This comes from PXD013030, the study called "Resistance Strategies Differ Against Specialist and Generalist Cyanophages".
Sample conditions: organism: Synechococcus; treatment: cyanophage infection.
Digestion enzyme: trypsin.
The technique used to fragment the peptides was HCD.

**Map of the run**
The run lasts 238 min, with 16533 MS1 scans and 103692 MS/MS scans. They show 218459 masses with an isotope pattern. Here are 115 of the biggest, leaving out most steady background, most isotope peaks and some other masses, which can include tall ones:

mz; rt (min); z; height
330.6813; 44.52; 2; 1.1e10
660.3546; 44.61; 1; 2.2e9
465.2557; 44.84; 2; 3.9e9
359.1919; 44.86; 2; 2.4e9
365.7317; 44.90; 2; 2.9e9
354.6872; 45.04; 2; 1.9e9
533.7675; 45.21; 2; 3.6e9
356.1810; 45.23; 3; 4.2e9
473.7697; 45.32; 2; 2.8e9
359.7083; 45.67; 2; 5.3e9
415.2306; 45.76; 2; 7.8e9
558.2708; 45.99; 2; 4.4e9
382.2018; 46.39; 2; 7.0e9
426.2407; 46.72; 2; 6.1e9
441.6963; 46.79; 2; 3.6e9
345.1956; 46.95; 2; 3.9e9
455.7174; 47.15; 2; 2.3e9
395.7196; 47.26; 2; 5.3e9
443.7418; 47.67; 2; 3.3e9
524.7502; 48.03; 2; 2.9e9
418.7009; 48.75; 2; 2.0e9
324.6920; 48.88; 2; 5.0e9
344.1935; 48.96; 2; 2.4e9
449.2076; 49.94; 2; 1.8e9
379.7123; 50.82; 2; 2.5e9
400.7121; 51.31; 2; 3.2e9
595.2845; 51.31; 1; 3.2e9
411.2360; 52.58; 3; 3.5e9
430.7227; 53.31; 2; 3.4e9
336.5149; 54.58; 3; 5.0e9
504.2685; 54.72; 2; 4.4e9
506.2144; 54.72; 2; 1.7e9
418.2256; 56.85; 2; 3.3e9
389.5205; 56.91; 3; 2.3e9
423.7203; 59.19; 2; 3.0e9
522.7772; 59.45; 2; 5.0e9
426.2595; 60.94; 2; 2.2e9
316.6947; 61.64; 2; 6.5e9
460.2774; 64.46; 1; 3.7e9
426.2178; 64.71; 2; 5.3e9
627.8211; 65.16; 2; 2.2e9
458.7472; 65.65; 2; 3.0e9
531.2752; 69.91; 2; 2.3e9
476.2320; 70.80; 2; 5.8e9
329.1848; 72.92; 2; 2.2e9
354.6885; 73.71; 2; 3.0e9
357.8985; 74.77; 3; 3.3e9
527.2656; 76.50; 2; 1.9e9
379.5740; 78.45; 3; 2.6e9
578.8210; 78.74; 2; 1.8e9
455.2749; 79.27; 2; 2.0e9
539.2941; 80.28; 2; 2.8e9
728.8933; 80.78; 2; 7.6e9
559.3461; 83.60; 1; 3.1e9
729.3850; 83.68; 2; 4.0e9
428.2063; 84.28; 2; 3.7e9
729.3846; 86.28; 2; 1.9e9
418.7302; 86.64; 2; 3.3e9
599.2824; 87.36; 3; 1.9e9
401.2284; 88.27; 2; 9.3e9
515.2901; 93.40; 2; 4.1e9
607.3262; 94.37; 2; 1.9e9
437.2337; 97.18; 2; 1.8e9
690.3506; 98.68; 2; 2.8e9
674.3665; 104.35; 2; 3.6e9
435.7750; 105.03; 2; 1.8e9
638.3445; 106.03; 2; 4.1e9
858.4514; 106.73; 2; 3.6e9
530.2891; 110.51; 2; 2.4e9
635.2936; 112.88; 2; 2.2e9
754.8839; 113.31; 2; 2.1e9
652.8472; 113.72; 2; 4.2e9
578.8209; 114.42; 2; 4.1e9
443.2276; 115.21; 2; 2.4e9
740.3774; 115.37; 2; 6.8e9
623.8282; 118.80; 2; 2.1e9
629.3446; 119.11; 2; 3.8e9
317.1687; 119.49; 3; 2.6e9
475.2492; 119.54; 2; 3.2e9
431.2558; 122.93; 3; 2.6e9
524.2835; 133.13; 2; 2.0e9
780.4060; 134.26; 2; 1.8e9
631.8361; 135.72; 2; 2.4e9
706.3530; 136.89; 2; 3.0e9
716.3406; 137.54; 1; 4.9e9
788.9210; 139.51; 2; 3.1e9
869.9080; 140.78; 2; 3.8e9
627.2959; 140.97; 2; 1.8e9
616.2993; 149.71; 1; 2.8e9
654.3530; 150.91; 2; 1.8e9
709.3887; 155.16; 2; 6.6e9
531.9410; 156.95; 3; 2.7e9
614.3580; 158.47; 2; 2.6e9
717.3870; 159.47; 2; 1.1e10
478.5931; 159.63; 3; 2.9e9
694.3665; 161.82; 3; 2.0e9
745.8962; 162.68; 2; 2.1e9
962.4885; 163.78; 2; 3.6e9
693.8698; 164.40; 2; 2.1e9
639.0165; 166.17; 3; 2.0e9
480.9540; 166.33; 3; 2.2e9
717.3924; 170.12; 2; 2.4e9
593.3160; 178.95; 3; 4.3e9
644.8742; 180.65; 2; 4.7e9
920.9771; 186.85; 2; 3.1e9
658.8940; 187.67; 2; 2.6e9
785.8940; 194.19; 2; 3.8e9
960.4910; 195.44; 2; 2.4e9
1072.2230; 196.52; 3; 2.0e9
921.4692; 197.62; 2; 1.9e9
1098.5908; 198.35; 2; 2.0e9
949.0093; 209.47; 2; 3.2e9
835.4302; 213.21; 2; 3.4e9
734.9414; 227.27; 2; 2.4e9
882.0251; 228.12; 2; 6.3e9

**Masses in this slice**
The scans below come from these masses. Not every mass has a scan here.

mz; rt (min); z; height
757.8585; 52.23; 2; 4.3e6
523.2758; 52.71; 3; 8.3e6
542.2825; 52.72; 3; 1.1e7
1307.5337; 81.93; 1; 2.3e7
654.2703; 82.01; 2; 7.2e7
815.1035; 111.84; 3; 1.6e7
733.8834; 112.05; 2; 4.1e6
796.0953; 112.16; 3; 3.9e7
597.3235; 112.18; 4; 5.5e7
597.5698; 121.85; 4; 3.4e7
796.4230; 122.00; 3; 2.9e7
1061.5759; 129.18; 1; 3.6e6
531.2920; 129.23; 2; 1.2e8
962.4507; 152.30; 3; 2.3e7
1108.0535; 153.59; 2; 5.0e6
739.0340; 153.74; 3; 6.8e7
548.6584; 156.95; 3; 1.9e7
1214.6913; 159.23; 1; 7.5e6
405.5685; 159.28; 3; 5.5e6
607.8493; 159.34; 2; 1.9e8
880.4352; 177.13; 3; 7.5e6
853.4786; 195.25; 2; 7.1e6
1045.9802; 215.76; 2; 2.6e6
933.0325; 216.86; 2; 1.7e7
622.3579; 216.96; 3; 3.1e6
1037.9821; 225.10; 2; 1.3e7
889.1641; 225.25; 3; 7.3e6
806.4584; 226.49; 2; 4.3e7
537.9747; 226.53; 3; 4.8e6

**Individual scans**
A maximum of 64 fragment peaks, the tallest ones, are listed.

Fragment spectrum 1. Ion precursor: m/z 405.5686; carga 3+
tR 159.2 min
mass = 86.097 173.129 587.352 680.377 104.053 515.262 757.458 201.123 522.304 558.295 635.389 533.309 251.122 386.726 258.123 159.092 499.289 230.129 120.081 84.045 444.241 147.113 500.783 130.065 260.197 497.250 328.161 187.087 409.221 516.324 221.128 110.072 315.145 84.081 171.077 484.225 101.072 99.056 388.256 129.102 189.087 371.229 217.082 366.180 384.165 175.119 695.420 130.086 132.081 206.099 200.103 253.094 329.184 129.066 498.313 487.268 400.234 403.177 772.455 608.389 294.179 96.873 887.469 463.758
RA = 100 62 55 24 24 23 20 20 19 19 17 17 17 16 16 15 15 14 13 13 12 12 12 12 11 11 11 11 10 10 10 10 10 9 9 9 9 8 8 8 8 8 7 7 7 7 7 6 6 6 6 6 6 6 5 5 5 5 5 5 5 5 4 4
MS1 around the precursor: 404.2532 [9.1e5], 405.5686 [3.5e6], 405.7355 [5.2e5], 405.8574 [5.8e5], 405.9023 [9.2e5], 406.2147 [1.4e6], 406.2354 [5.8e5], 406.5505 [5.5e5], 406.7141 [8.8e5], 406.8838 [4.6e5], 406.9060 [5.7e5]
Interpretation: SIAWGIAQQLK [almost certain, 99%]
What each peak is: 86.097 L/I immonium | 173.129 a2 | 587.352 y5 | 515.262 b5 | 757.458 y7 | 201.123 b2 | 258.123 int. AW | 159.092 W immonium | 499.289 y4-17 | 230.129 int. AW-28 | 84.045 Q-17 immonium | 147.113 y1 | 260.197 y2 | 497.250 b5-18 | 328.161 int. AQQ | 315.145 int. AWG | 84.081 K-17 immonium | 101.072 Q immonium | 388.256 y3 | 129.102 y1-18 | 371.229 y3-17 | 130.086 y1-17 | 200.103 int. AQ | 487.268 a5 | 294.179 y5^2 | 463.758 y8-17^2

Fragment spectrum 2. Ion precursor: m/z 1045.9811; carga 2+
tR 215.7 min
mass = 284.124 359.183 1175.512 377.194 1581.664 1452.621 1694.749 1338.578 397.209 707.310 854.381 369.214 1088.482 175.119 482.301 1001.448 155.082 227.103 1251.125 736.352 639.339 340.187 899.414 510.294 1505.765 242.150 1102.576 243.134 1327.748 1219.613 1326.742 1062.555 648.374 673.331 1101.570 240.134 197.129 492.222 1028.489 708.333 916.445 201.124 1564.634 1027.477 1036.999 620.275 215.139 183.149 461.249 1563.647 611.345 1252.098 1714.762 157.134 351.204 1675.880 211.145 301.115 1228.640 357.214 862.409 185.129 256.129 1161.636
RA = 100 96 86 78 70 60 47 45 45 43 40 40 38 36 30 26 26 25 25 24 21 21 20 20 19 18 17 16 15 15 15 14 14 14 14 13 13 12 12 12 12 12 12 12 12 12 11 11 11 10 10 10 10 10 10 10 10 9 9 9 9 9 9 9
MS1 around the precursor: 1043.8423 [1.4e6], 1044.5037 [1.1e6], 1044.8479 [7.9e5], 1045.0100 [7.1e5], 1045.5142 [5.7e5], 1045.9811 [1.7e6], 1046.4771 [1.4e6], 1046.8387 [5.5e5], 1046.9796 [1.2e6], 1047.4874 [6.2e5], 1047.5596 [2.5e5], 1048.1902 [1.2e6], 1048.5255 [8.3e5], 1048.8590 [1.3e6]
Interpretation: GPEILENYSSFFSQDW(ox)R [highly likely, 90%]
What each peak is: 284.124 b3 | 359.183 y2-18 | 1175.512 y9 | 377.194 y2 | 1581.664 y12 | 1452.621 y11 | 1694.749 y13 | 1338.578 y10 | 397.209 b4 | 707.310 y5 | 854.381 y6 | 369.214 a4 | 1088.482 y8 | 175.119 y1 | 482.301 a5 | 1001.448 y7 | 155.082 b2 | 227.103 int. PE | 736.352 b7-17 | 639.339 b6 | 340.187 int. PEI | 899.414 b8-17 | 510.294 b5 | 243.134 int. EI | 492.222 y3 | 916.445 b8 | 1564.634 y12-17 | 620.275 y4 | 215.139 int. EI-28 | 1563.647 y12-18 | 611.345 a6 | 1714.762 b15 | 256.129 a3

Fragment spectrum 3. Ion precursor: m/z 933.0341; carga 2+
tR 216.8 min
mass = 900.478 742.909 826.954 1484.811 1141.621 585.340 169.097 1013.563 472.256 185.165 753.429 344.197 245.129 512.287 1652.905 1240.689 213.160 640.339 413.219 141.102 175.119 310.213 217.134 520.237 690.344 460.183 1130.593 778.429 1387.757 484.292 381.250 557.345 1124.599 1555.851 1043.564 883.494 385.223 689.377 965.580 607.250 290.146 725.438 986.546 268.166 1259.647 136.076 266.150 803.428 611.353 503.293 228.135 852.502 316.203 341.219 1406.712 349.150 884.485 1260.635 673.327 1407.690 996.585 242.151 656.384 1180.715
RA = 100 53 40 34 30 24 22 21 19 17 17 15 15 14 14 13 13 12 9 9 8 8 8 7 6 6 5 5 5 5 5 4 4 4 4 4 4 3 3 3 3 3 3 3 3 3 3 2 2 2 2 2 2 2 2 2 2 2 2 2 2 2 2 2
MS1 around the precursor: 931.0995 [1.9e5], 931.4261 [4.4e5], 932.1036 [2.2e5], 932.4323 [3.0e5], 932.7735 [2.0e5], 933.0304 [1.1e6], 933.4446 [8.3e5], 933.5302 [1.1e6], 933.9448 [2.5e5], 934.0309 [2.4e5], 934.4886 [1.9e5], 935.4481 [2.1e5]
Interpretation: VIPAPFVQIPLGITEDR [almost certain, 99%]
What each peak is: 900.478 y8 | 742.909 y13^2 | 826.954 y15^2 | 1484.811 y13 | 1141.621 y10 | 585.340 int. PFVQI | 169.097 int. PA | 1013.563 y9 | 472.256 int. PFVQ | 185.165 a2 | 344.197 int. PFV | 245.129 int. PF | 512.287 int. PAPFV | 1652.905 y15 | 1240.689 y11 | 213.160 b2 | 413.219 int. PAPF | 141.102 int. PA-28 | 175.119 y1 | 310.213 b3 | 217.134 int. PF-28 | 520.237 y4 | 690.344 y6 | 778.429 y14^2 | 1387.757 y12 | 381.250 b4 | 1124.599 y10-17 | 1555.851 y14 | 883.494 y16^2 | 965.580 b9 | 290.146 y2 | 268.166 int. PLG | 266.150 int. PAP | 803.428 y7 | 228.135 int. VQ | 852.502 b8 | 341.219 int. VQI | 242.151 int. QI

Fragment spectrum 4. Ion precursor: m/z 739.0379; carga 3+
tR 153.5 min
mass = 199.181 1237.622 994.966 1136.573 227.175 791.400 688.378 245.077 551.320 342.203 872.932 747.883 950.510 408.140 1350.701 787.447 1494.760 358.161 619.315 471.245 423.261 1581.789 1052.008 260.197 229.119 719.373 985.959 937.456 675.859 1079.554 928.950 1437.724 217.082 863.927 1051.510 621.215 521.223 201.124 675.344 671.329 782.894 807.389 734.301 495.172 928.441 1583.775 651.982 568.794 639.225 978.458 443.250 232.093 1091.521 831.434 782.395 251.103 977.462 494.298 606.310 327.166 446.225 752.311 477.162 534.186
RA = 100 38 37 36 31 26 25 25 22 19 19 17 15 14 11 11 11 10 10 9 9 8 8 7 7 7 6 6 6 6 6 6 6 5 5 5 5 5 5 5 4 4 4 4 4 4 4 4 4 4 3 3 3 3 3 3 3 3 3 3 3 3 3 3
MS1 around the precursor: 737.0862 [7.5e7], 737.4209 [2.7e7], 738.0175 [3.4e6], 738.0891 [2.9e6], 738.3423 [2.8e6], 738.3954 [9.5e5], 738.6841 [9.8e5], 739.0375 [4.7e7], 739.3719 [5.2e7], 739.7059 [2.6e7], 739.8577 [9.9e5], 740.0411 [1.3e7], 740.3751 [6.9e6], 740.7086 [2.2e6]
Interpretation: IIDEYSGSLTGEYVHGAYLK [almost certain, 99%]
What each peak is: 199.181 a2 | 1237.622 y11 | 994.966 y18^2 | 1136.573 y10 | 227.175 b2 | 791.400 y15^2 | 688.378 y6 | 245.077 int. DE | 551.320 y5 | 342.203 b3 | 872.932 y16^2 | 747.883 y14^2 | 950.510 y8 | 408.140 int. DEY | 1350.701 y12 | 787.447 y7 | 1494.760 y14 | 358.161 int. IDE | 619.315 y11^2 | 471.245 b4 | 423.261 y3 | 1581.789 y15 | 1052.008 y19^2 M+1 | 260.197 y2 | 229.119 int. ID | 719.373 y13^2 | 985.959 y18-18^2 | 937.456 y17^2 | 675.859 y12^2 | 1079.554 y9 | 928.950 y17-18^2 M+1 | 217.082 int. DE-28 | 863.927 y16-18^2 | 1051.510 y19^2 | 521.223 int. IDEY | 201.124 int. SL | 782.894 y15-17^2 | 495.172 int. DEYS | 928.441 y17-18^2 | 568.794 y10^2 | 978.458 b18^2 | 443.250 a4 | 232.093 int. SGS | 782.395 y15-18^2 | 251.103 int. YS | 494.298 y4

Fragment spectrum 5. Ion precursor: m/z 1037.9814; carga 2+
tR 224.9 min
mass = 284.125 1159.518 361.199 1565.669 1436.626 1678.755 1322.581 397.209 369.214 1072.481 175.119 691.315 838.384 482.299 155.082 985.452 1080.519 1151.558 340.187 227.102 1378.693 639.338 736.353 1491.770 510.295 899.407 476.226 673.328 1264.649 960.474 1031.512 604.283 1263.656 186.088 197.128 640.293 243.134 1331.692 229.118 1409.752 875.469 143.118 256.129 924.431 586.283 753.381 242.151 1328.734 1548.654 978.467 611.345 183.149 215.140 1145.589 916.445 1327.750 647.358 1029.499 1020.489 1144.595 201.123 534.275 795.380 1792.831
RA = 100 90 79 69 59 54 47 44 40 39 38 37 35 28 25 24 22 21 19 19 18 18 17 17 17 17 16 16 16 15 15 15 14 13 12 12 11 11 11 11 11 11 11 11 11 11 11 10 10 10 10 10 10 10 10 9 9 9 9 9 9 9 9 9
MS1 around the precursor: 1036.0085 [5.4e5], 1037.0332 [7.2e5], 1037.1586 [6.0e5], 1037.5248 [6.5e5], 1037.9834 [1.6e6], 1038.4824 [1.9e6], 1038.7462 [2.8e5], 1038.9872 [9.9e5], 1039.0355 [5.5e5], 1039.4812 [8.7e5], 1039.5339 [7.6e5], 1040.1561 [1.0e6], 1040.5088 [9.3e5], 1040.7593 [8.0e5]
Relative to scan 2, this peptide measures about 16.00 Da lighter. Shared peaks include that scan's b2, b3, b4, b5, b6, b8 and y1. Moved by the same mass: that scan's y2 to 361.199, y3 to 476.226, y4 to 604.283, y5 to 691.315, y6 to 838.384.
Interpretation: GPEILENYSSFFSQDWR [almost certain, 99%]
What each peak is: 284.125 b3 | 1159.518 y9 | 361.199 y2 | 1565.669 y12 | 1436.626 y11 | 1678.755 y13 | 1322.581 y10 | 397.209 b4 | 369.214 a4 | 1072.481 y8 | 175.119 y1 | 691.315 y5 | 838.384 y6 | 482.299 a5 | 155.082 b2 | 985.452 y7 | 340.187 int. PEI | 227.102 int. PE | 639.338 b6 | 736.353 b7-17 | 510.295 b5 | 899.407 b8-17 | 476.226 y3 | 604.283 y4 | 243.134 int. EI | 256.129 a3 | 753.381 b7 | 1548.654 y12-17 | 611.345 a6 | 215.140 int. EI-28 | 916.445 b8

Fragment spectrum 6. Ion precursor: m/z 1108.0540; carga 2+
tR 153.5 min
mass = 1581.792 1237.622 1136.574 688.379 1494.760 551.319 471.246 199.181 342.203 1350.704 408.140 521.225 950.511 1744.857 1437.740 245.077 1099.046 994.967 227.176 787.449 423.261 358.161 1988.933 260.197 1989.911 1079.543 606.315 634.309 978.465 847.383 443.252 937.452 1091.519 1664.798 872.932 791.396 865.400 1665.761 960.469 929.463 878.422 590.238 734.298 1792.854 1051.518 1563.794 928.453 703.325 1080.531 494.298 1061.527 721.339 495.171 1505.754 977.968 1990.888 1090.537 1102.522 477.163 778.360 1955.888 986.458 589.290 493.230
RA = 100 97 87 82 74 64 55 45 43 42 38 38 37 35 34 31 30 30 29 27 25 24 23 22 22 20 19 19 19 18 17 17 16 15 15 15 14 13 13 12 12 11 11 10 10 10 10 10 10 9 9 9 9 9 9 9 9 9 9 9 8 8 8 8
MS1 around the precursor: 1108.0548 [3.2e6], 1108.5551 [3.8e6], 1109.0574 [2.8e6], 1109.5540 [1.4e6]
Same neutral mass as scan 4, at another charge and at about the same time. Recurring here: scan 4's y12, y14, y15, y15^2, y16^2, y17^2, y18^2 and y19^2.
Interpretation: IIDEYSGSLTGEYVHGAYLK [almost certain, 99%]
What each peak is: 1581.792 y15 | 1237.622 y11 | 1136.574 y10 | 688.379 y6 | 1494.760 y14 | 551.319 y5 | 471.246 b4 | 199.181 a2 | 342.203 b3 | 1350.704 y12 | 408.140 int. DEY | 521.225 int. IDEY | 950.511 y8 | 1744.857 y16 | 1437.740 y13 | 245.077 int. DE | 1099.046 precursor-18^2 | 994.967 y18^2 | 227.176 b2 | 787.449 y7 | 423.261 y3 | 358.161 int. IDE | 1988.933 y18 | 260.197 y2 | 606.315 a5 | 634.309 b5 | 847.383 b8-18 | 443.252 a4 | 937.452 y17^2 | 872.932 y16^2 | 791.396 y15^2 | 865.400 b8 | 960.469 b9-18 | 1792.854 b17 | 1051.518 y19^2 | 1563.794 y15-18 | 928.453 y17-18^2 | 703.325 b6-18 | 494.298 y4 | 721.339 b6 | 495.171 int. DEYS | 778.360 b7 | 1955.888 b18 | 986.458 y18-17^2

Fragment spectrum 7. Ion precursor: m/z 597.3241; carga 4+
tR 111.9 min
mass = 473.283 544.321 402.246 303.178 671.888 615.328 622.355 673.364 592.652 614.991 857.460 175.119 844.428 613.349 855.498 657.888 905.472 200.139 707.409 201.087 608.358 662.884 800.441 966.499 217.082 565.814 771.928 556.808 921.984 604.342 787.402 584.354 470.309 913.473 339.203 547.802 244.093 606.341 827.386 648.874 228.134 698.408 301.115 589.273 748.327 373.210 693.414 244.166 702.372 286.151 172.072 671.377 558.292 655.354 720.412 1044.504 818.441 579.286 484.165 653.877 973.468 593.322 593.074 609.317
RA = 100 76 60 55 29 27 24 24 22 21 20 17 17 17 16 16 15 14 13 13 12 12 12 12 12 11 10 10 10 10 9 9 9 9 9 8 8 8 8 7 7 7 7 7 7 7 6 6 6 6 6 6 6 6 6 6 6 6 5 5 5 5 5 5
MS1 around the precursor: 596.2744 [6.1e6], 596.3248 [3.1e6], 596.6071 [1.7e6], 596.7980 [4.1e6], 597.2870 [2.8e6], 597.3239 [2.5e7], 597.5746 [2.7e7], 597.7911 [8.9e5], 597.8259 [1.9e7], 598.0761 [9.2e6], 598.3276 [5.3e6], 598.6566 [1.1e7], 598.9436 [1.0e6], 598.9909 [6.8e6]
Interpretation: RVTINKDTTTIVAEGNEAAVGAR [almost certain, 99%]
What each peak is: 473.283 y5 | 544.321 y6 | 402.246 y4 | 303.178 y3 | 671.888 b12^2 | 615.328 b17^3 M+1 | 622.355 b11^2 | 673.364 y7 | 614.991 b17^3 | 857.460 b16^2 | 175.119 y1 | 844.428 y9 | 613.349 b11-18^2 | 200.139 int. IN-28 | 707.409 b13^2 | 201.087 int. AE | 662.884 b12-18^2 | 800.441 b15^2 | 217.082 int. DT | 565.814 b10^2 | 771.928 b14^2 | 556.808 b10-18^2 | 921.984 b17^2 | 787.402 y8 | 584.354 b5 | 470.309 b4 | 913.473 b17-17^2 | 244.093 int. NE | 228.134 int. IN | 698.408 b13-18^2 | 301.115 int. EGN | 286.151 y3-17 | 172.072 int. GN | 655.354 y7-18 | 1044.504 y11 | 973.468 y10

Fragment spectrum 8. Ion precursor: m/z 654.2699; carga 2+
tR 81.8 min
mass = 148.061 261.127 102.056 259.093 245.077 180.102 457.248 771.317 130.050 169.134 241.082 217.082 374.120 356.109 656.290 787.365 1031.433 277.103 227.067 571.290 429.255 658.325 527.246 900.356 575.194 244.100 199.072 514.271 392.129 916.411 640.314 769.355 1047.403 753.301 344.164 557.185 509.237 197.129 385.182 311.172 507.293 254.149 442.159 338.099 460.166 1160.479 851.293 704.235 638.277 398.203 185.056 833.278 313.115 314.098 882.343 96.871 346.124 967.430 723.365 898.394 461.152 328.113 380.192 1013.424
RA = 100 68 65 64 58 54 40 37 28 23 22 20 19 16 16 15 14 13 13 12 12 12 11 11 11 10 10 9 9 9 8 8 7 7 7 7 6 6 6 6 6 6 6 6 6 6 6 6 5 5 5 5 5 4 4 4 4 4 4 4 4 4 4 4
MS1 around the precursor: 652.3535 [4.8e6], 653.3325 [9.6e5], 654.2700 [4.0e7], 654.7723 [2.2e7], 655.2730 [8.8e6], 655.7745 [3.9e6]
Interpretation: LM(ox)PVGGSEEDEE [almost certain, 99%]
What each peak is: 148.061 y1 | 261.127 b2 | 102.056 E immonium | 259.093 y2-18 | 245.077 int. ED | 457.248 b4 | 130.050 y1-18 | 217.082 int. SE | 374.120 y3-18 | 787.365 b8 | 1031.433 b10 | 277.103 y2 | 227.067 int. ED-18 | 571.290 b6 | 429.255 a4 | 658.325 b7 | 527.246 int. PVGGSE | 199.072 int. SE-18 | 514.271 b5 | 392.129 y3 | 916.411 b9 | 640.314 b7-18 | 769.355 b8-18 | 1047.403 y10 | 344.164 int. M(ox)PV | 197.129 b2-64 | 311.172 int. PVGG | 507.293 b6-64 | 254.149 int. PVG | 1160.479 b11 | 851.293 y8 | 398.203 int. PVGGS | 833.278 y8-18 | 346.124 int. SEE | 723.365 b8-64 | 898.394 b9-18 | 461.152 int. SEED | 328.113 int. SEE-18 | 1013.424 b10-18

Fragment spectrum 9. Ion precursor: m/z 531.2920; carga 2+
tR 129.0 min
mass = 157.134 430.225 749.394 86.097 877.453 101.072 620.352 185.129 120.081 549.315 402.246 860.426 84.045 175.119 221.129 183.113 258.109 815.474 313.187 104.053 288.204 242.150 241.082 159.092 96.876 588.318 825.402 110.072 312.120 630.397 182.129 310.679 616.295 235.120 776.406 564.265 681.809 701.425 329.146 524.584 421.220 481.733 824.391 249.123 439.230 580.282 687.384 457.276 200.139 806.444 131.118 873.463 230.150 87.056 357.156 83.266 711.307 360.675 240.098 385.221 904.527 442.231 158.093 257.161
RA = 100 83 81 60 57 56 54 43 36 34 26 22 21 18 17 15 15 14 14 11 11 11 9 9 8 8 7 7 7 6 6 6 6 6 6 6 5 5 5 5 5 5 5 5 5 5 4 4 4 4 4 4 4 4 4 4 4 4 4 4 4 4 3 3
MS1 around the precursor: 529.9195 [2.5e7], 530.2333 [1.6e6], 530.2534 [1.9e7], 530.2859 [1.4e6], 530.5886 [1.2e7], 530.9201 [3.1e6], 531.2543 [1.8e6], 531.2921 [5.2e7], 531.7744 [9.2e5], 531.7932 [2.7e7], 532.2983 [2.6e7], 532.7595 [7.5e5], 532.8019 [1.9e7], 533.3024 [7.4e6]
Interpretation: ALQEAFNLR [almost certain, 99%]
What each peak is: 157.134 a2 | 430.225 y7-18^2 | 749.394 y6 | 86.097 L/I immonium | 877.453 y7 | 101.072 Q immonium | 620.352 y5 | 185.129 b2 | 120.081 F immonium | 549.315 y4 | 402.246 y3 | 860.426 y7-17 | 84.045 E-18 immonium | 175.119 y1 | 258.109 int. QE | 313.187 b3 | 288.204 y2 | 242.150 int. LQ | 310.679 y5^2 | 329.146 int. QEA | 439.230 y7^2 | 87.056 N immonium | 240.098 int. QE-18 | 385.221 y3-17 | 442.231 b4 | 158.093 y1-17

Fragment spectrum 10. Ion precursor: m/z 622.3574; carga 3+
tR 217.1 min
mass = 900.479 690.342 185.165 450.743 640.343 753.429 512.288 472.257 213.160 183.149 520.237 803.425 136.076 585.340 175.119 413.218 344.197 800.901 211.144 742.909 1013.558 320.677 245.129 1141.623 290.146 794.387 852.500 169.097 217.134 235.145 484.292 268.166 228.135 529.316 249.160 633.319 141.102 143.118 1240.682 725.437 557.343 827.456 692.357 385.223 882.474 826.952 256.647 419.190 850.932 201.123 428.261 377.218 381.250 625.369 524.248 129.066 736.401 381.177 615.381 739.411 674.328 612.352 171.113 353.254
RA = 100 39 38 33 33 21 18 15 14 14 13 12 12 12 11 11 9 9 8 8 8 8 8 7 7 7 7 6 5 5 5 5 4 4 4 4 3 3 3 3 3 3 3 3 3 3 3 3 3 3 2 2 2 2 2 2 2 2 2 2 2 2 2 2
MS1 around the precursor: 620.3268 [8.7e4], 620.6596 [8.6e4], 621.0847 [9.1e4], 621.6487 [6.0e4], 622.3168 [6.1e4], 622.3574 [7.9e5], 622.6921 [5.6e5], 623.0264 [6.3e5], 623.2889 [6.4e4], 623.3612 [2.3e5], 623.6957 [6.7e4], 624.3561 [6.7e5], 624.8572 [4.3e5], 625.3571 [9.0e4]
The same neutral mass as scan 3, at another charge and at about the same time. The peaks in common include that scan's y6, y7, y8, y9, y10, y11, y13^2 and y15^2.
Interpretation: VIPAPFVQIPLGITEDR [almost certain, 99%]
What each peak is: 900.479 y8 | 690.342 y6 | 185.165 a2 | 450.743 y8^2 | 640.343 int. PAPFVQ | 512.288 int. PAPFV | 472.257 int. PFVQ | 213.160 b2 | 183.149 int. IP-28 | 520.237 y4 | 803.425 y7 | 585.340 int. PFVQI | 175.119 y1 | 413.218 int. PAPF | 344.197 int. PFV | 211.144 int. IP | 742.909 y13^2 | 1013.558 y9 | 245.129 int. PF | 1141.623 y10 | 290.146 y2 | 852.500 b8 | 169.097 int. PA | 217.134 int. PF-28 | 268.166 int. PLG | 228.135 int. VQ | 633.319 y5 | 141.102 int. PA-28 | 143.118 int. LG-28 | 1240.682 y11 | 827.456 y15^2 M+1 | 882.474 y8-18 | 826.952 y15^2 | 419.190 y3 | 381.250 b4 | 625.369 b6 | 171.113 int. LG | 353.254 a4

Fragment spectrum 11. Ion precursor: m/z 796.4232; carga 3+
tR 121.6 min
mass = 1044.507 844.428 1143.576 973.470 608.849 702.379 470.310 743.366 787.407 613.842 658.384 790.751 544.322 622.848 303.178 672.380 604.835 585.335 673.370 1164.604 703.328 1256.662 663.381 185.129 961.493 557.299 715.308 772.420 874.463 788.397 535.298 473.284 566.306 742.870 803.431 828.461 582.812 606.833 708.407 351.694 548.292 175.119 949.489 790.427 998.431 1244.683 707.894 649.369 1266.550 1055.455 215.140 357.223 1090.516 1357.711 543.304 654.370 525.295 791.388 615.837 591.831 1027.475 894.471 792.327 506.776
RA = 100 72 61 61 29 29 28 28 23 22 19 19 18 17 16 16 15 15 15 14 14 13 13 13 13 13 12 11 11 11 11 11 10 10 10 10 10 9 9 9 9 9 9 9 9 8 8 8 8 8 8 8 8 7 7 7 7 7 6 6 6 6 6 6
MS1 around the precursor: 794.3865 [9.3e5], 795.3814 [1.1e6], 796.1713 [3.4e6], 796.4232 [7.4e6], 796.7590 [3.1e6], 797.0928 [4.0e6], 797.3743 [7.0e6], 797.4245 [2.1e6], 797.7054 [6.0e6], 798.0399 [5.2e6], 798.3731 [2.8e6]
Relative to scan 7, the neutral mass is about 0.98 Da heavier. Recurring here: that scan's y3, y5, y6, y7, y8, y9, y10 and y11. Moved by the same mass, divided by the ion's charge: that scan's b5 to 585.335, b10^2 to 566.306, b11^2 to 622.848, b12^2 to 672.380, b13^2 to 707.894.
Interpretation: RVTIN(deam)KDTTTIVAEGNEAAVGAR [almost certain, 99%]
What each peak is: 1044.507 y11 | 844.428 y9 | 1143.576 y12 | 973.470 y10 | 470.310 b4 | 787.407 y8 | 613.842 b11-18^2 | 790.751 precursor-17^3 | 544.322 y6 | 622.848 b11^2 | 303.178 y3 | 672.380 b12^2 | 585.335 b5 | 673.370 y7 | 1256.662 y13 | 663.381 b12-18^2 | 557.299 b10-18^2 | 772.420 b14^2 | 473.284 y5 | 566.306 b10^2 | 828.461 b7 | 175.119 y1 | 949.489 b18-17^2 | 790.427 precursor-18^3 | 1244.683 b11 | 707.894 b13^2 | 215.140 int. TI | 357.223 b3 | 1357.711 y14 | 1027.475 y11-17 | 506.776 b9-18^2

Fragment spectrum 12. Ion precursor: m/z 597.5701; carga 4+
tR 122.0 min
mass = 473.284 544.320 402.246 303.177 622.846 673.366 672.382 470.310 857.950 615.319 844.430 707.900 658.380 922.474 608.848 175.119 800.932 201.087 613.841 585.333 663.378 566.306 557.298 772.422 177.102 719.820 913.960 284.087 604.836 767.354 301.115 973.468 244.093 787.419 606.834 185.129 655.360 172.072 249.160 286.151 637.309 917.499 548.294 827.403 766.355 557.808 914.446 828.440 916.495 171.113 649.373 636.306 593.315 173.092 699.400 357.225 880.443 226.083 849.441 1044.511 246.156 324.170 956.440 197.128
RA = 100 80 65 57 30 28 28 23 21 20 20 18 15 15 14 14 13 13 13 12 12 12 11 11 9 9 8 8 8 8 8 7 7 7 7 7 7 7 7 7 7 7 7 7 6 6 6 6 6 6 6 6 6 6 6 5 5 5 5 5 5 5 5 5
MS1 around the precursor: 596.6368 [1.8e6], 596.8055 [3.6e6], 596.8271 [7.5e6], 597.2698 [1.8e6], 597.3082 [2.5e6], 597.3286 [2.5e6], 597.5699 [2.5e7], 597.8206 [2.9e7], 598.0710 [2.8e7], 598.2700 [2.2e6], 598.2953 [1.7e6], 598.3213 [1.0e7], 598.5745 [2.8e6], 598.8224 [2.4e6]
Same neutral mass as scan 11, in a different charge state and at about the same time. Shared peaks include scan 11's y1, y3, y5, y6, y7, y9, y10 and y11.
Interpretation: RVTIN(deam)KDTTTIVAEGNEAAVGAR [almost certain, 98%]
What each peak is: 473.284 y5 | 544.320 y6 | 402.246 y4 | 303.177 y3 | 622.846 b11^2 | 673.366 y7 | 672.382 b12^2 | 470.310 b4 | 857.950 b16^2 | 615.319 b17^3 | 844.430 y9 | 707.900 b13^2 | 922.474 b17^2 | 175.119 y1 | 800.932 b15^2 | 201.087 int. AE | 613.841 b11-18^2 | 585.333 b5 | 663.378 b12-18^2 | 566.306 b10^2 | 557.298 b10-18^2 | 772.422 b14^2 | 913.960 b17-17^2 | 301.115 int. EGN | 973.468 y10 | 244.093 int. NE | 172.072 int. GN | 286.151 y3-17 | 827.403 y9-17 | 171.113 int. VA | 593.315 precursor-17^4 | 173.092 int. AE-28 | 357.225 b3 | 226.083 int. NE-18 | 849.441 b16-17^2 | 1044.511 y11 | 246.156 y2 | 956.440 y10-17

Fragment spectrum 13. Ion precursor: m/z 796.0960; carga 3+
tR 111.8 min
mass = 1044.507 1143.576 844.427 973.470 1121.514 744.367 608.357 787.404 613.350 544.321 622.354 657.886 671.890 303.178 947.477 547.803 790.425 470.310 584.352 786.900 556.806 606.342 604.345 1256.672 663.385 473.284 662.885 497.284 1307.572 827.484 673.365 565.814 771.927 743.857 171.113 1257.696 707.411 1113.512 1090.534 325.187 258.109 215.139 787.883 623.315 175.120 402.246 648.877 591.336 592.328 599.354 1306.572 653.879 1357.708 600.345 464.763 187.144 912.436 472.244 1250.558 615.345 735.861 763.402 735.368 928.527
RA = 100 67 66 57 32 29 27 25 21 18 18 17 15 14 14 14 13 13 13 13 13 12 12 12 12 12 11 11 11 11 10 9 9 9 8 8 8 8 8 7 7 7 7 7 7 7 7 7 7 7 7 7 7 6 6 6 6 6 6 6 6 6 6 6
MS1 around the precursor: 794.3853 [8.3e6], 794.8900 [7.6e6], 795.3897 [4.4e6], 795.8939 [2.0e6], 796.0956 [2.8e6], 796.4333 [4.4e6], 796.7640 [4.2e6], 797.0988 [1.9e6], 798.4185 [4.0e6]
Same neutral mass as scan 7, at another charge and at about the same time. The peaks in common include scan 7's y4, y5, y6, y7, y8, y9, y10 and y11.
Interpretation: RVTINKDTTTIVAEGNEAAVGAR [almost certain, 99%]
What each peak is: 1044.507 y11 | 1143.576 y12 | 844.427 y9 | 973.470 y10 | 787.404 y8 | 613.350 b11-18^2 | 544.321 y6 | 622.354 b11^2 | 671.890 b12^2 | 303.178 y3 | 790.425 precursor-17^3 | 470.310 b4 | 584.352 b5 | 556.806 b10-18^2 | 1256.672 y13 | 663.385 b12-18^2 M+1 | 473.284 y5 | 662.885 b12-18^2 | 673.365 y7 | 565.814 b10^2 | 771.927 b14^2 | 171.113 int. VA | 707.411 b13^2 | 258.109 int. AEG | 215.139 int. TI | 175.120 y1 | 402.246 y4 | 1357.708 y14 | 464.763 b8^2 | 187.144 int. TI-28 | 928.527 b8

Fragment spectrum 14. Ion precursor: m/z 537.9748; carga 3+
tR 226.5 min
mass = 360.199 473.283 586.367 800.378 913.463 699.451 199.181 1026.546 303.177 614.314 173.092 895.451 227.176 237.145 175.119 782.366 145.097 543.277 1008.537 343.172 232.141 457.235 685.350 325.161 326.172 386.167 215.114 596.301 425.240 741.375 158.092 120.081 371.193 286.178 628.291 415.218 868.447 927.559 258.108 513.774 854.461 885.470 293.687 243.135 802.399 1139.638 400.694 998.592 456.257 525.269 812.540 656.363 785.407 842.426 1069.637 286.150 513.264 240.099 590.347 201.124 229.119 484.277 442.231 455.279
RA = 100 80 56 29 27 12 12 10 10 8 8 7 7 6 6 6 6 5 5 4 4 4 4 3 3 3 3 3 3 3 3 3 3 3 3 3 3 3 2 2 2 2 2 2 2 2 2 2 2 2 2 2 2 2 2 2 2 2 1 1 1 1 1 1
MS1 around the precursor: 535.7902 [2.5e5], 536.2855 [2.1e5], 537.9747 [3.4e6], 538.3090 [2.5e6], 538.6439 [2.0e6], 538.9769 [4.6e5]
Interpretation: TALEQAADLLLIGAGR [almost certain, 99%]
What each peak is: 360.199 y4 | 473.283 y5 | 586.367 y6 | 800.378 b8 | 913.463 b9 | 699.451 y7 | 199.181 int. LL-28 | 1026.546 b10 | 303.177 y3 | 614.314 b6 | 173.092 b2 | 895.451 b9-18 | 227.176 int. LL | 237.145 y5^2 | 175.119 y1 | 782.366 b8-18 | 145.097 a2 | 543.277 b5 | 1008.537 b10-18 | 343.172 y4-17 | 232.141 y2 | 685.350 b7 | 386.167 int. QAAD | 215.114 y2-17 | 596.301 b6-18 | 158.092 y1-17 | 371.193 int. LEQ | 286.178 b3 | 415.218 b4 | 927.559 y9 | 258.108 int. EQ | 885.470 a9 | 293.687 y6^2 | 243.135 int. LE | 1139.638 b11 | 998.592 y10 | 456.257 y5-17 | 525.269 b5-18 | 812.540 y8 | 1069.637 y11 | 286.150 y3-17 | 240.099 int. EQ-18 | 590.347 y12-18^2 | 201.124 int. DL-28 | 229.119 int. DL | 442.231 int. ALEQ | 455.279 y9-18^2

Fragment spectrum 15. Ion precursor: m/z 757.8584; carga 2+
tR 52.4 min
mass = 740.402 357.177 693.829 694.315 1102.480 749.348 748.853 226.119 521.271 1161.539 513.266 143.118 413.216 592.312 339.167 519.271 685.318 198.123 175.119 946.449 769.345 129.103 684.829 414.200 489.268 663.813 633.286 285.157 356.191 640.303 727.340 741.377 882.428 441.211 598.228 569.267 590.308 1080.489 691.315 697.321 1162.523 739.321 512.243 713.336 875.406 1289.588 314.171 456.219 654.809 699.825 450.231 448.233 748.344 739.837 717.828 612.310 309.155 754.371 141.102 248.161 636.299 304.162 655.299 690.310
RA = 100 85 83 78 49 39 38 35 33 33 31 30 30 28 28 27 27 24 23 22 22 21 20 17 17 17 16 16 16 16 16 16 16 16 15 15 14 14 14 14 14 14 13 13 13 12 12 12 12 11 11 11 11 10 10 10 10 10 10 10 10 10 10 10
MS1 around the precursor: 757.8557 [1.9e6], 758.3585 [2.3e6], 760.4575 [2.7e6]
Interpretation: no peptide assigned

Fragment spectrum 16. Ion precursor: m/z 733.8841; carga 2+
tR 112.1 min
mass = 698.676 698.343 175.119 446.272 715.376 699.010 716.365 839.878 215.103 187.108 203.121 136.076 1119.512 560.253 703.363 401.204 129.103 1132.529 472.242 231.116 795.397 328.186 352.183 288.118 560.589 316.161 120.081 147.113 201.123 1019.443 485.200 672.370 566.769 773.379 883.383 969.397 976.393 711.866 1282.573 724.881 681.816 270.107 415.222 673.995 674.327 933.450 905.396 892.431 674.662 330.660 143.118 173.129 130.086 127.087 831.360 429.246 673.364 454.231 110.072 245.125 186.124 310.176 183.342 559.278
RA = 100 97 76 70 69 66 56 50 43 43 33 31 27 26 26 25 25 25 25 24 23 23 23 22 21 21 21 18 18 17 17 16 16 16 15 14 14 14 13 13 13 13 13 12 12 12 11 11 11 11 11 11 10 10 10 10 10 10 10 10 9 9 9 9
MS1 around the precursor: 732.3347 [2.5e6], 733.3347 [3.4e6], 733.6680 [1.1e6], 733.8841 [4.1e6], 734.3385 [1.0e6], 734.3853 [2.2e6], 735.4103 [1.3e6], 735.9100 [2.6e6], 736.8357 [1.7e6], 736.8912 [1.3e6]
Interpretation: TRVVTDFSEVTGR [about even, 60%] / something else [about even, 40%]
What each peak is: 175.119 y1 | 795.397 y7 | 316.161 y3-17 | 120.081 F immonium | 672.370 b6 | 724.881 precursor-18^2 | 415.222 y4-17 | 892.431 y8-18 | 559.278 b10-17^2

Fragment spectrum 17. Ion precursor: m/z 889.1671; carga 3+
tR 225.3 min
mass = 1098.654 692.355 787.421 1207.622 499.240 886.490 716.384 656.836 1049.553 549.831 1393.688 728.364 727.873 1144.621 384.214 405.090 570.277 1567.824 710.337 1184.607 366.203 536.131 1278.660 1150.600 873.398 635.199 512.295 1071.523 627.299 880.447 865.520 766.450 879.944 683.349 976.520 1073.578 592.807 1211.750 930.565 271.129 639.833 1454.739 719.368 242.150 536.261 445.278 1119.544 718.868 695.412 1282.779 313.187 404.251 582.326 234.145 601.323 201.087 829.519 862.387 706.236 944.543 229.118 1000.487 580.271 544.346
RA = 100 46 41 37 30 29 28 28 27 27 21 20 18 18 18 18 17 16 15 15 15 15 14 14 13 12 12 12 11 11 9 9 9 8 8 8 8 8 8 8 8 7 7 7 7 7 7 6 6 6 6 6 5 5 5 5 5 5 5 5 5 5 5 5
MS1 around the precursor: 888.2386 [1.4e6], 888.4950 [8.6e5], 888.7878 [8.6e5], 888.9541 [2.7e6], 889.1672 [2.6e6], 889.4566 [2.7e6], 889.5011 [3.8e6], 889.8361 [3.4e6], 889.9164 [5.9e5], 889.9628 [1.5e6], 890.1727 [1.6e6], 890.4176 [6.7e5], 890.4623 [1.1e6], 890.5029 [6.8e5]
Interpretation: SGPLSDRWTALQAALPATAQLLAVSK [highly likely, 90%]
What each peak is: 1098.654 y11 | 692.355 b13^2 | 656.836 b12^2 | 549.831 y11^2 | 727.873 b14^2 | 1567.824 b15 | 1184.607 b11 | 1071.523 b10 | 683.349 b13-18^2 | 592.807 b11^2 | 930.565 y9 | 1454.739 b14 | 719.368 b14-18^2 M+1 | 536.261 b10^2 | 718.868 b14-18^2 | 1282.779 y13 | 313.187 int. ALQ | 404.251 y4 | 582.326 int. PATAQL | 234.145 y2 | 829.519 y8 | 1000.487 b9

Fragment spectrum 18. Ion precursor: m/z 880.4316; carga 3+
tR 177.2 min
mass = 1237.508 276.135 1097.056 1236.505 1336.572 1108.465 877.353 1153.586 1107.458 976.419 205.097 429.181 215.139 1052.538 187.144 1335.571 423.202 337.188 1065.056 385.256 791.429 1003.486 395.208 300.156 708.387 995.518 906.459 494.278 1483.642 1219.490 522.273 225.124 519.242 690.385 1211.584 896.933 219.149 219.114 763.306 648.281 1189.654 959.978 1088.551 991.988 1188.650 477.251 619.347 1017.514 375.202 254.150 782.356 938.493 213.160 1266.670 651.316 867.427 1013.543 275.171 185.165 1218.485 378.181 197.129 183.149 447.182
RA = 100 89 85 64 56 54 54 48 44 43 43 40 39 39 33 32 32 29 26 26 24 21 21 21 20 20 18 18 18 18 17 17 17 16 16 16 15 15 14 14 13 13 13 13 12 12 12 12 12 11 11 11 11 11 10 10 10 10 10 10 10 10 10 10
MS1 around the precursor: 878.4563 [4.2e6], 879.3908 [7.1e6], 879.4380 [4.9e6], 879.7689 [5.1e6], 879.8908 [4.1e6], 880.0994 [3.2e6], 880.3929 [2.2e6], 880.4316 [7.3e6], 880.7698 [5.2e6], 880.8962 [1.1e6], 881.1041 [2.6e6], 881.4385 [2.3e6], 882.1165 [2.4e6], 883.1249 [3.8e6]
Interpretation: ELGM(ox)PIIMHDFITGGFTANTGWSK [about even, 40%] / something else [about even, 60%]
What each peak is: 1097.056 y20^2 | 429.181 b4-18 | 215.139 a2 | 300.156 b3 | 225.124 b2-18 | 1088.551 y20-17^2 | 991.988 y18^2 | 477.251 y4

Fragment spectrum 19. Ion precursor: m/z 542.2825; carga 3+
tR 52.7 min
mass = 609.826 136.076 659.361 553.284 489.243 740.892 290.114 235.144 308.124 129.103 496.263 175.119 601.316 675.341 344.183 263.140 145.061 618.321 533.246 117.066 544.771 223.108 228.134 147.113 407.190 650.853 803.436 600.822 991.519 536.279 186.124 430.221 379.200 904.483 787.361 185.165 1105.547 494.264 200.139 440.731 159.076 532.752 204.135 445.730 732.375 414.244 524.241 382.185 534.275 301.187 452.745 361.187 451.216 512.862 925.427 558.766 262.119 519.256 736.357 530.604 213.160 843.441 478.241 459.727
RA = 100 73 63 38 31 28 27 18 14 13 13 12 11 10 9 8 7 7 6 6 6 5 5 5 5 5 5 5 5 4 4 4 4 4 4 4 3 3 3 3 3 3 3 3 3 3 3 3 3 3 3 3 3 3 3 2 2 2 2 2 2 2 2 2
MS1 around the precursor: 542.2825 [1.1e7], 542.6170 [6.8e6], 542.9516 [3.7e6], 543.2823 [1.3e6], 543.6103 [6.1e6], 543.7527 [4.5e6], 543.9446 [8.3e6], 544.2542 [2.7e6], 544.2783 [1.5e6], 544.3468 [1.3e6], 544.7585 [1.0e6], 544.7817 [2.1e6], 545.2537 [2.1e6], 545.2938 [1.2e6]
Interpretation: GSYVLNSTKGEKE(cam)R [less likely, 30%] / GSYVLNSTKGEK(cam)ER [less likely, 25%] / GSYVLNSTKGE(cam)KER [less likely, 15%] / something else [less likely, 30%]
What each peak is (first sequence): 609.826 y10^2 | 136.076 Y immonium | 659.361 y11^2 | 553.284 y9^2 | 740.892 y12^2 | 290.114 b3-18 | 235.144 int. YV-28 | 308.124 b3 | 496.263 y8^2 | 175.119 y1 | 601.316 y10-17^2 | 675.341 y5 | 263.140 int. YV | 145.061 b2 | 618.321 y4 | 117.066 a2 | 544.771 y9-17^2 | 228.134 int. LN | 407.190 b4 | 650.853 y11-17^2 | 803.436 y6 | 600.822 y10-18^2 | 991.519 y8 | 536.279 precursor-18^3 | 186.124 int. KG | 379.200 a4 | 904.483 y7 | 185.165 int. VL-28 | 494.264 y12^3 | 200.139 int. LN-28 | 732.375 y12-17^2 | 452.745 y7^2 | 361.187 y2 | 213.160 int. VL

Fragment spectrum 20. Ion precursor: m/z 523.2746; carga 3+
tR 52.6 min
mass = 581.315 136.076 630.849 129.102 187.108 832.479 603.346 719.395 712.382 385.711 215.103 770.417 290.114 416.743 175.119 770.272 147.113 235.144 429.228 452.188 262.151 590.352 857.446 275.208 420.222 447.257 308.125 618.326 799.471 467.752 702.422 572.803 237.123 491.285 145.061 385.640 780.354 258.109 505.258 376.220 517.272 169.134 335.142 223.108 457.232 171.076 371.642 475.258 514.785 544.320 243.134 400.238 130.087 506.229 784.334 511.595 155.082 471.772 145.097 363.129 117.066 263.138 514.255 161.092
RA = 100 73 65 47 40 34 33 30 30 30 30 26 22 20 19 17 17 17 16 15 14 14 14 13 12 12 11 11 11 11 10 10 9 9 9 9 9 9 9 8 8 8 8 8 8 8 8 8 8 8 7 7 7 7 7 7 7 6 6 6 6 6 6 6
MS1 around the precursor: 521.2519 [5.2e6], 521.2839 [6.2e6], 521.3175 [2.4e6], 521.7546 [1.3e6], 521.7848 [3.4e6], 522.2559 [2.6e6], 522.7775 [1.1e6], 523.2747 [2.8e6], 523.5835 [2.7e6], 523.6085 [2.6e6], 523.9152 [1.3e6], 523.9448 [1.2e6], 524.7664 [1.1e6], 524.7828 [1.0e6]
Interpretation: GSYVLNSTKGEKER [highly likely, 90%]
What each peak is: 581.315 y10^2 | 136.076 Y immonium | 630.849 y11^2 | 712.382 y12^2 | 290.114 b3-18 | 175.119 y1 | 308.125 b3 | 618.326 y5 | 467.752 y8^2 | 572.803 y10-17^2 | 145.061 b2 | 517.272 precursor-18^3 | 475.258 y12^3 | 117.066 a2

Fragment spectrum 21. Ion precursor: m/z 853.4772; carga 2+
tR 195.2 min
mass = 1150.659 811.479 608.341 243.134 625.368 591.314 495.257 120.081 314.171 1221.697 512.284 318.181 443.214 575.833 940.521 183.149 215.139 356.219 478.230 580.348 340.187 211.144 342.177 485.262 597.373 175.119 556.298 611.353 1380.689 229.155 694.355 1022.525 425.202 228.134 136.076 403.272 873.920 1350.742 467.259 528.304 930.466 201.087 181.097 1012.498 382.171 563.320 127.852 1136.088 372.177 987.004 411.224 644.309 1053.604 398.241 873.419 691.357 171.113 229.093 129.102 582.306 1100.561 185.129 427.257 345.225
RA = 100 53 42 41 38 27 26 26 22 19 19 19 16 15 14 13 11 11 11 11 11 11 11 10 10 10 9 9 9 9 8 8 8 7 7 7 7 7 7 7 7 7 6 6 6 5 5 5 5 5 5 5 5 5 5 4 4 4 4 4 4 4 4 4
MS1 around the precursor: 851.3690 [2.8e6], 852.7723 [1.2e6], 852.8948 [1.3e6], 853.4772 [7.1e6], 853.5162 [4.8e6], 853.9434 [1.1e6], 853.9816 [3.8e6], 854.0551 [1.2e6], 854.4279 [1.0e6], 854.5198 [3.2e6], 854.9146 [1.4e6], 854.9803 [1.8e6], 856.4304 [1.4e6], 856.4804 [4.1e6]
Interpretation: LELEAPIEPGALAGLGR [almost certain, 99%]
What each peak is: 1150.659 y12 | 811.479 y9 | 243.134 b2 | 314.171 int. LEA | 1221.697 y13 | 443.214 int. ELEA | 575.833 y12^2 | 940.521 y10 | 215.139 a2 | 356.219 b3 | 340.187 int. PIE | 485.262 b4 | 175.119 y1 | 556.298 b5 | 611.353 y13^2 | 228.134 int. GLG | 1350.742 y14 | 467.259 int. PGALAG | 528.304 a5 | 372.177 int. ELE | 411.224 int. LEAP | 1053.604 y11 | 345.225 y3

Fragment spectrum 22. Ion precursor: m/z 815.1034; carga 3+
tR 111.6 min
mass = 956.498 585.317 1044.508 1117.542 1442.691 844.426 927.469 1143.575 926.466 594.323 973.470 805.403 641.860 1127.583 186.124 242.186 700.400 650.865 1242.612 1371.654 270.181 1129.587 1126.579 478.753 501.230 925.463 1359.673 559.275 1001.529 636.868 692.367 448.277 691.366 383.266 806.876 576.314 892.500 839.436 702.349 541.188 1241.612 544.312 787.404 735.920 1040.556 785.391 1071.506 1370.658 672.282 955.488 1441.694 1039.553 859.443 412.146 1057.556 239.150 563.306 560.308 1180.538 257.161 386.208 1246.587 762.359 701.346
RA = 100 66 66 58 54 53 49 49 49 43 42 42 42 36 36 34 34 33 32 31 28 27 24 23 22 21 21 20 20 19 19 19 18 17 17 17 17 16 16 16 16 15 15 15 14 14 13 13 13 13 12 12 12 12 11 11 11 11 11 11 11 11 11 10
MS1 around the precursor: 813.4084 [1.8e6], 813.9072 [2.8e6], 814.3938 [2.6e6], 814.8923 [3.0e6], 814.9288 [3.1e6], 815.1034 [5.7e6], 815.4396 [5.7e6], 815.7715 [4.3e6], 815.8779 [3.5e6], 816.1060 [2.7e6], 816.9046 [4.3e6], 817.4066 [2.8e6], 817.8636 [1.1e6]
Interpretation: RVTINK(cam)DTTTIVAEGNEAAVGAR [less likely, 25%] / RVTINKD(cam)TTTIVAEGNEAAVGAR [less likely, 5%] / something else [more likely than not, 70%]
What each peak is (first sequence): 585.317 b10-18^2 | 1044.508 y11 | 844.426 y9 | 1143.575 y12 | 594.323 b10^2 | 973.470 y10 | 641.860 b11-18^2 | 700.400 b12^2 | 650.865 b11^2 | 1126.579 b22-17^2 | 787.404 y8 | 735.920 b13^2 | 239.150 b2-17

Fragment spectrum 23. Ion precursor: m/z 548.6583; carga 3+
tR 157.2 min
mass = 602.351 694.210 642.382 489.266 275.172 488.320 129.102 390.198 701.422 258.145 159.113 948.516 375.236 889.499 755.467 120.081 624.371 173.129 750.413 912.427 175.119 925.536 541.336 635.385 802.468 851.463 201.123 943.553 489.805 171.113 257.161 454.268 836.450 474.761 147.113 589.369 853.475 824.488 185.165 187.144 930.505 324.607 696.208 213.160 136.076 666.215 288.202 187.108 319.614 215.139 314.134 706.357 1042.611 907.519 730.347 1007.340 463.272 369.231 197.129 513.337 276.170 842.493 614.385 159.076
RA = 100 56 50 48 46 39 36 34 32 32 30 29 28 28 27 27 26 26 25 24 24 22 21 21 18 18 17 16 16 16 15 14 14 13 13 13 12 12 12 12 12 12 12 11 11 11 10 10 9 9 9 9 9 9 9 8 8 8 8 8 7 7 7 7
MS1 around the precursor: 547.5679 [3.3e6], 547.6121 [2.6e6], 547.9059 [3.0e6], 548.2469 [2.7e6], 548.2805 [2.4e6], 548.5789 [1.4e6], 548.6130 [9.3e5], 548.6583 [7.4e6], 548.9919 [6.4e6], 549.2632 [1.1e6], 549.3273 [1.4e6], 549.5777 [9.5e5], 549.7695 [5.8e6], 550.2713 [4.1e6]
Interpretation: KIEGITLSTVLVDQK [almost certain, 99%]
What each peak is: 602.351 y5 | 642.382 b6 | 489.266 y4 | 275.172 y2 | 129.102 y1-18 | 390.198 y3 | 701.422 y6 | 258.145 y2-17 | 889.499 y8 | 755.467 b7 | 624.371 b6-18 | 173.129 int. LS-28 | 925.536 b9-18 | 541.336 b5 | 802.468 y7 | 201.123 int. LS | 943.553 b9 | 171.113 int. GI | 257.161 y2-18 | 147.113 y1 | 824.488 b8-18 | 185.165 int. VL-28 | 187.144 int. IT-28 | 213.160 int. VL | 215.139 int. IT | 1042.611 b10 | 463.272 b9-18^2 | 369.231 b7-18^2 | 197.129 int. IT-18 | 513.337 a5 | 842.493 b8 | 614.385 a6

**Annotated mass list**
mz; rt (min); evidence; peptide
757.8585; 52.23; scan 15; unknown
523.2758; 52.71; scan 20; GSYVLNSTKGEKER
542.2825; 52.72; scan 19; GSYVLNSTKGEKE(cam)R (only a guess)
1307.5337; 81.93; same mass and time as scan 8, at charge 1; LM(ox)PVGGSEEDEE
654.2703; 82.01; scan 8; LM(ox)PVGGSEEDEE
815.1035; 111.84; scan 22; RVTINK(cam)DTTTIVAEGNEAAVGAR (only a guess)
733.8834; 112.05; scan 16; TRVVTDFSEVTGR (uncertain)
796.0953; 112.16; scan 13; RVTINKDTTTIVAEGNEAAVGAR
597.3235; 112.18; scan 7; RVTINKDTTTIVAEGNEAAVGAR
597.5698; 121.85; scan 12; RVTIN(deam)KDTTTIVAEGNEAAVGAR
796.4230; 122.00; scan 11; RVTIN(deam)KDTTTIVAEGNEAAVGAR
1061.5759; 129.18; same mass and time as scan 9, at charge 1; ALQEAFNLR
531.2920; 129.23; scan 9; ALQEAFNLR
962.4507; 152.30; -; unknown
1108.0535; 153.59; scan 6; IIDEYSGSLTGEYVHGAYLK
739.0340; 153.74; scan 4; IIDEYSGSLTGEYVHGAYLK
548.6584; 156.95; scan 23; KIEGITLSTVLVDQK
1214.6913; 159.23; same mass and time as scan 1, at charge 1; SIAWGIAQQLK
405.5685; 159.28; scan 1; SIAWGIAQQLK
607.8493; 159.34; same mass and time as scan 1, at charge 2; SIAWGIAQQLK
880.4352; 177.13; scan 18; ELGM(ox)PIIMHDFITGGFTANTGWSK (only a guess)
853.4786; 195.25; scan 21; LELEAPIEPGALAGLGR
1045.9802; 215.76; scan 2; GPEILENYSSFFSQDW(ox)R
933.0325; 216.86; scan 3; VIPAPFVQIPLGITEDR
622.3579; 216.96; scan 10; VIPAPFVQIPLGITEDR
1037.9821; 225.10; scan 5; GPEILENYSSFFSQDWR
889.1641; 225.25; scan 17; SGPLSDRWTALQAALPATAQLLAVSK
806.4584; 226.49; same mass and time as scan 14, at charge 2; TALEQAADLLLIGAGR
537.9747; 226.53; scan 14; TALEQAADLLLIGAGR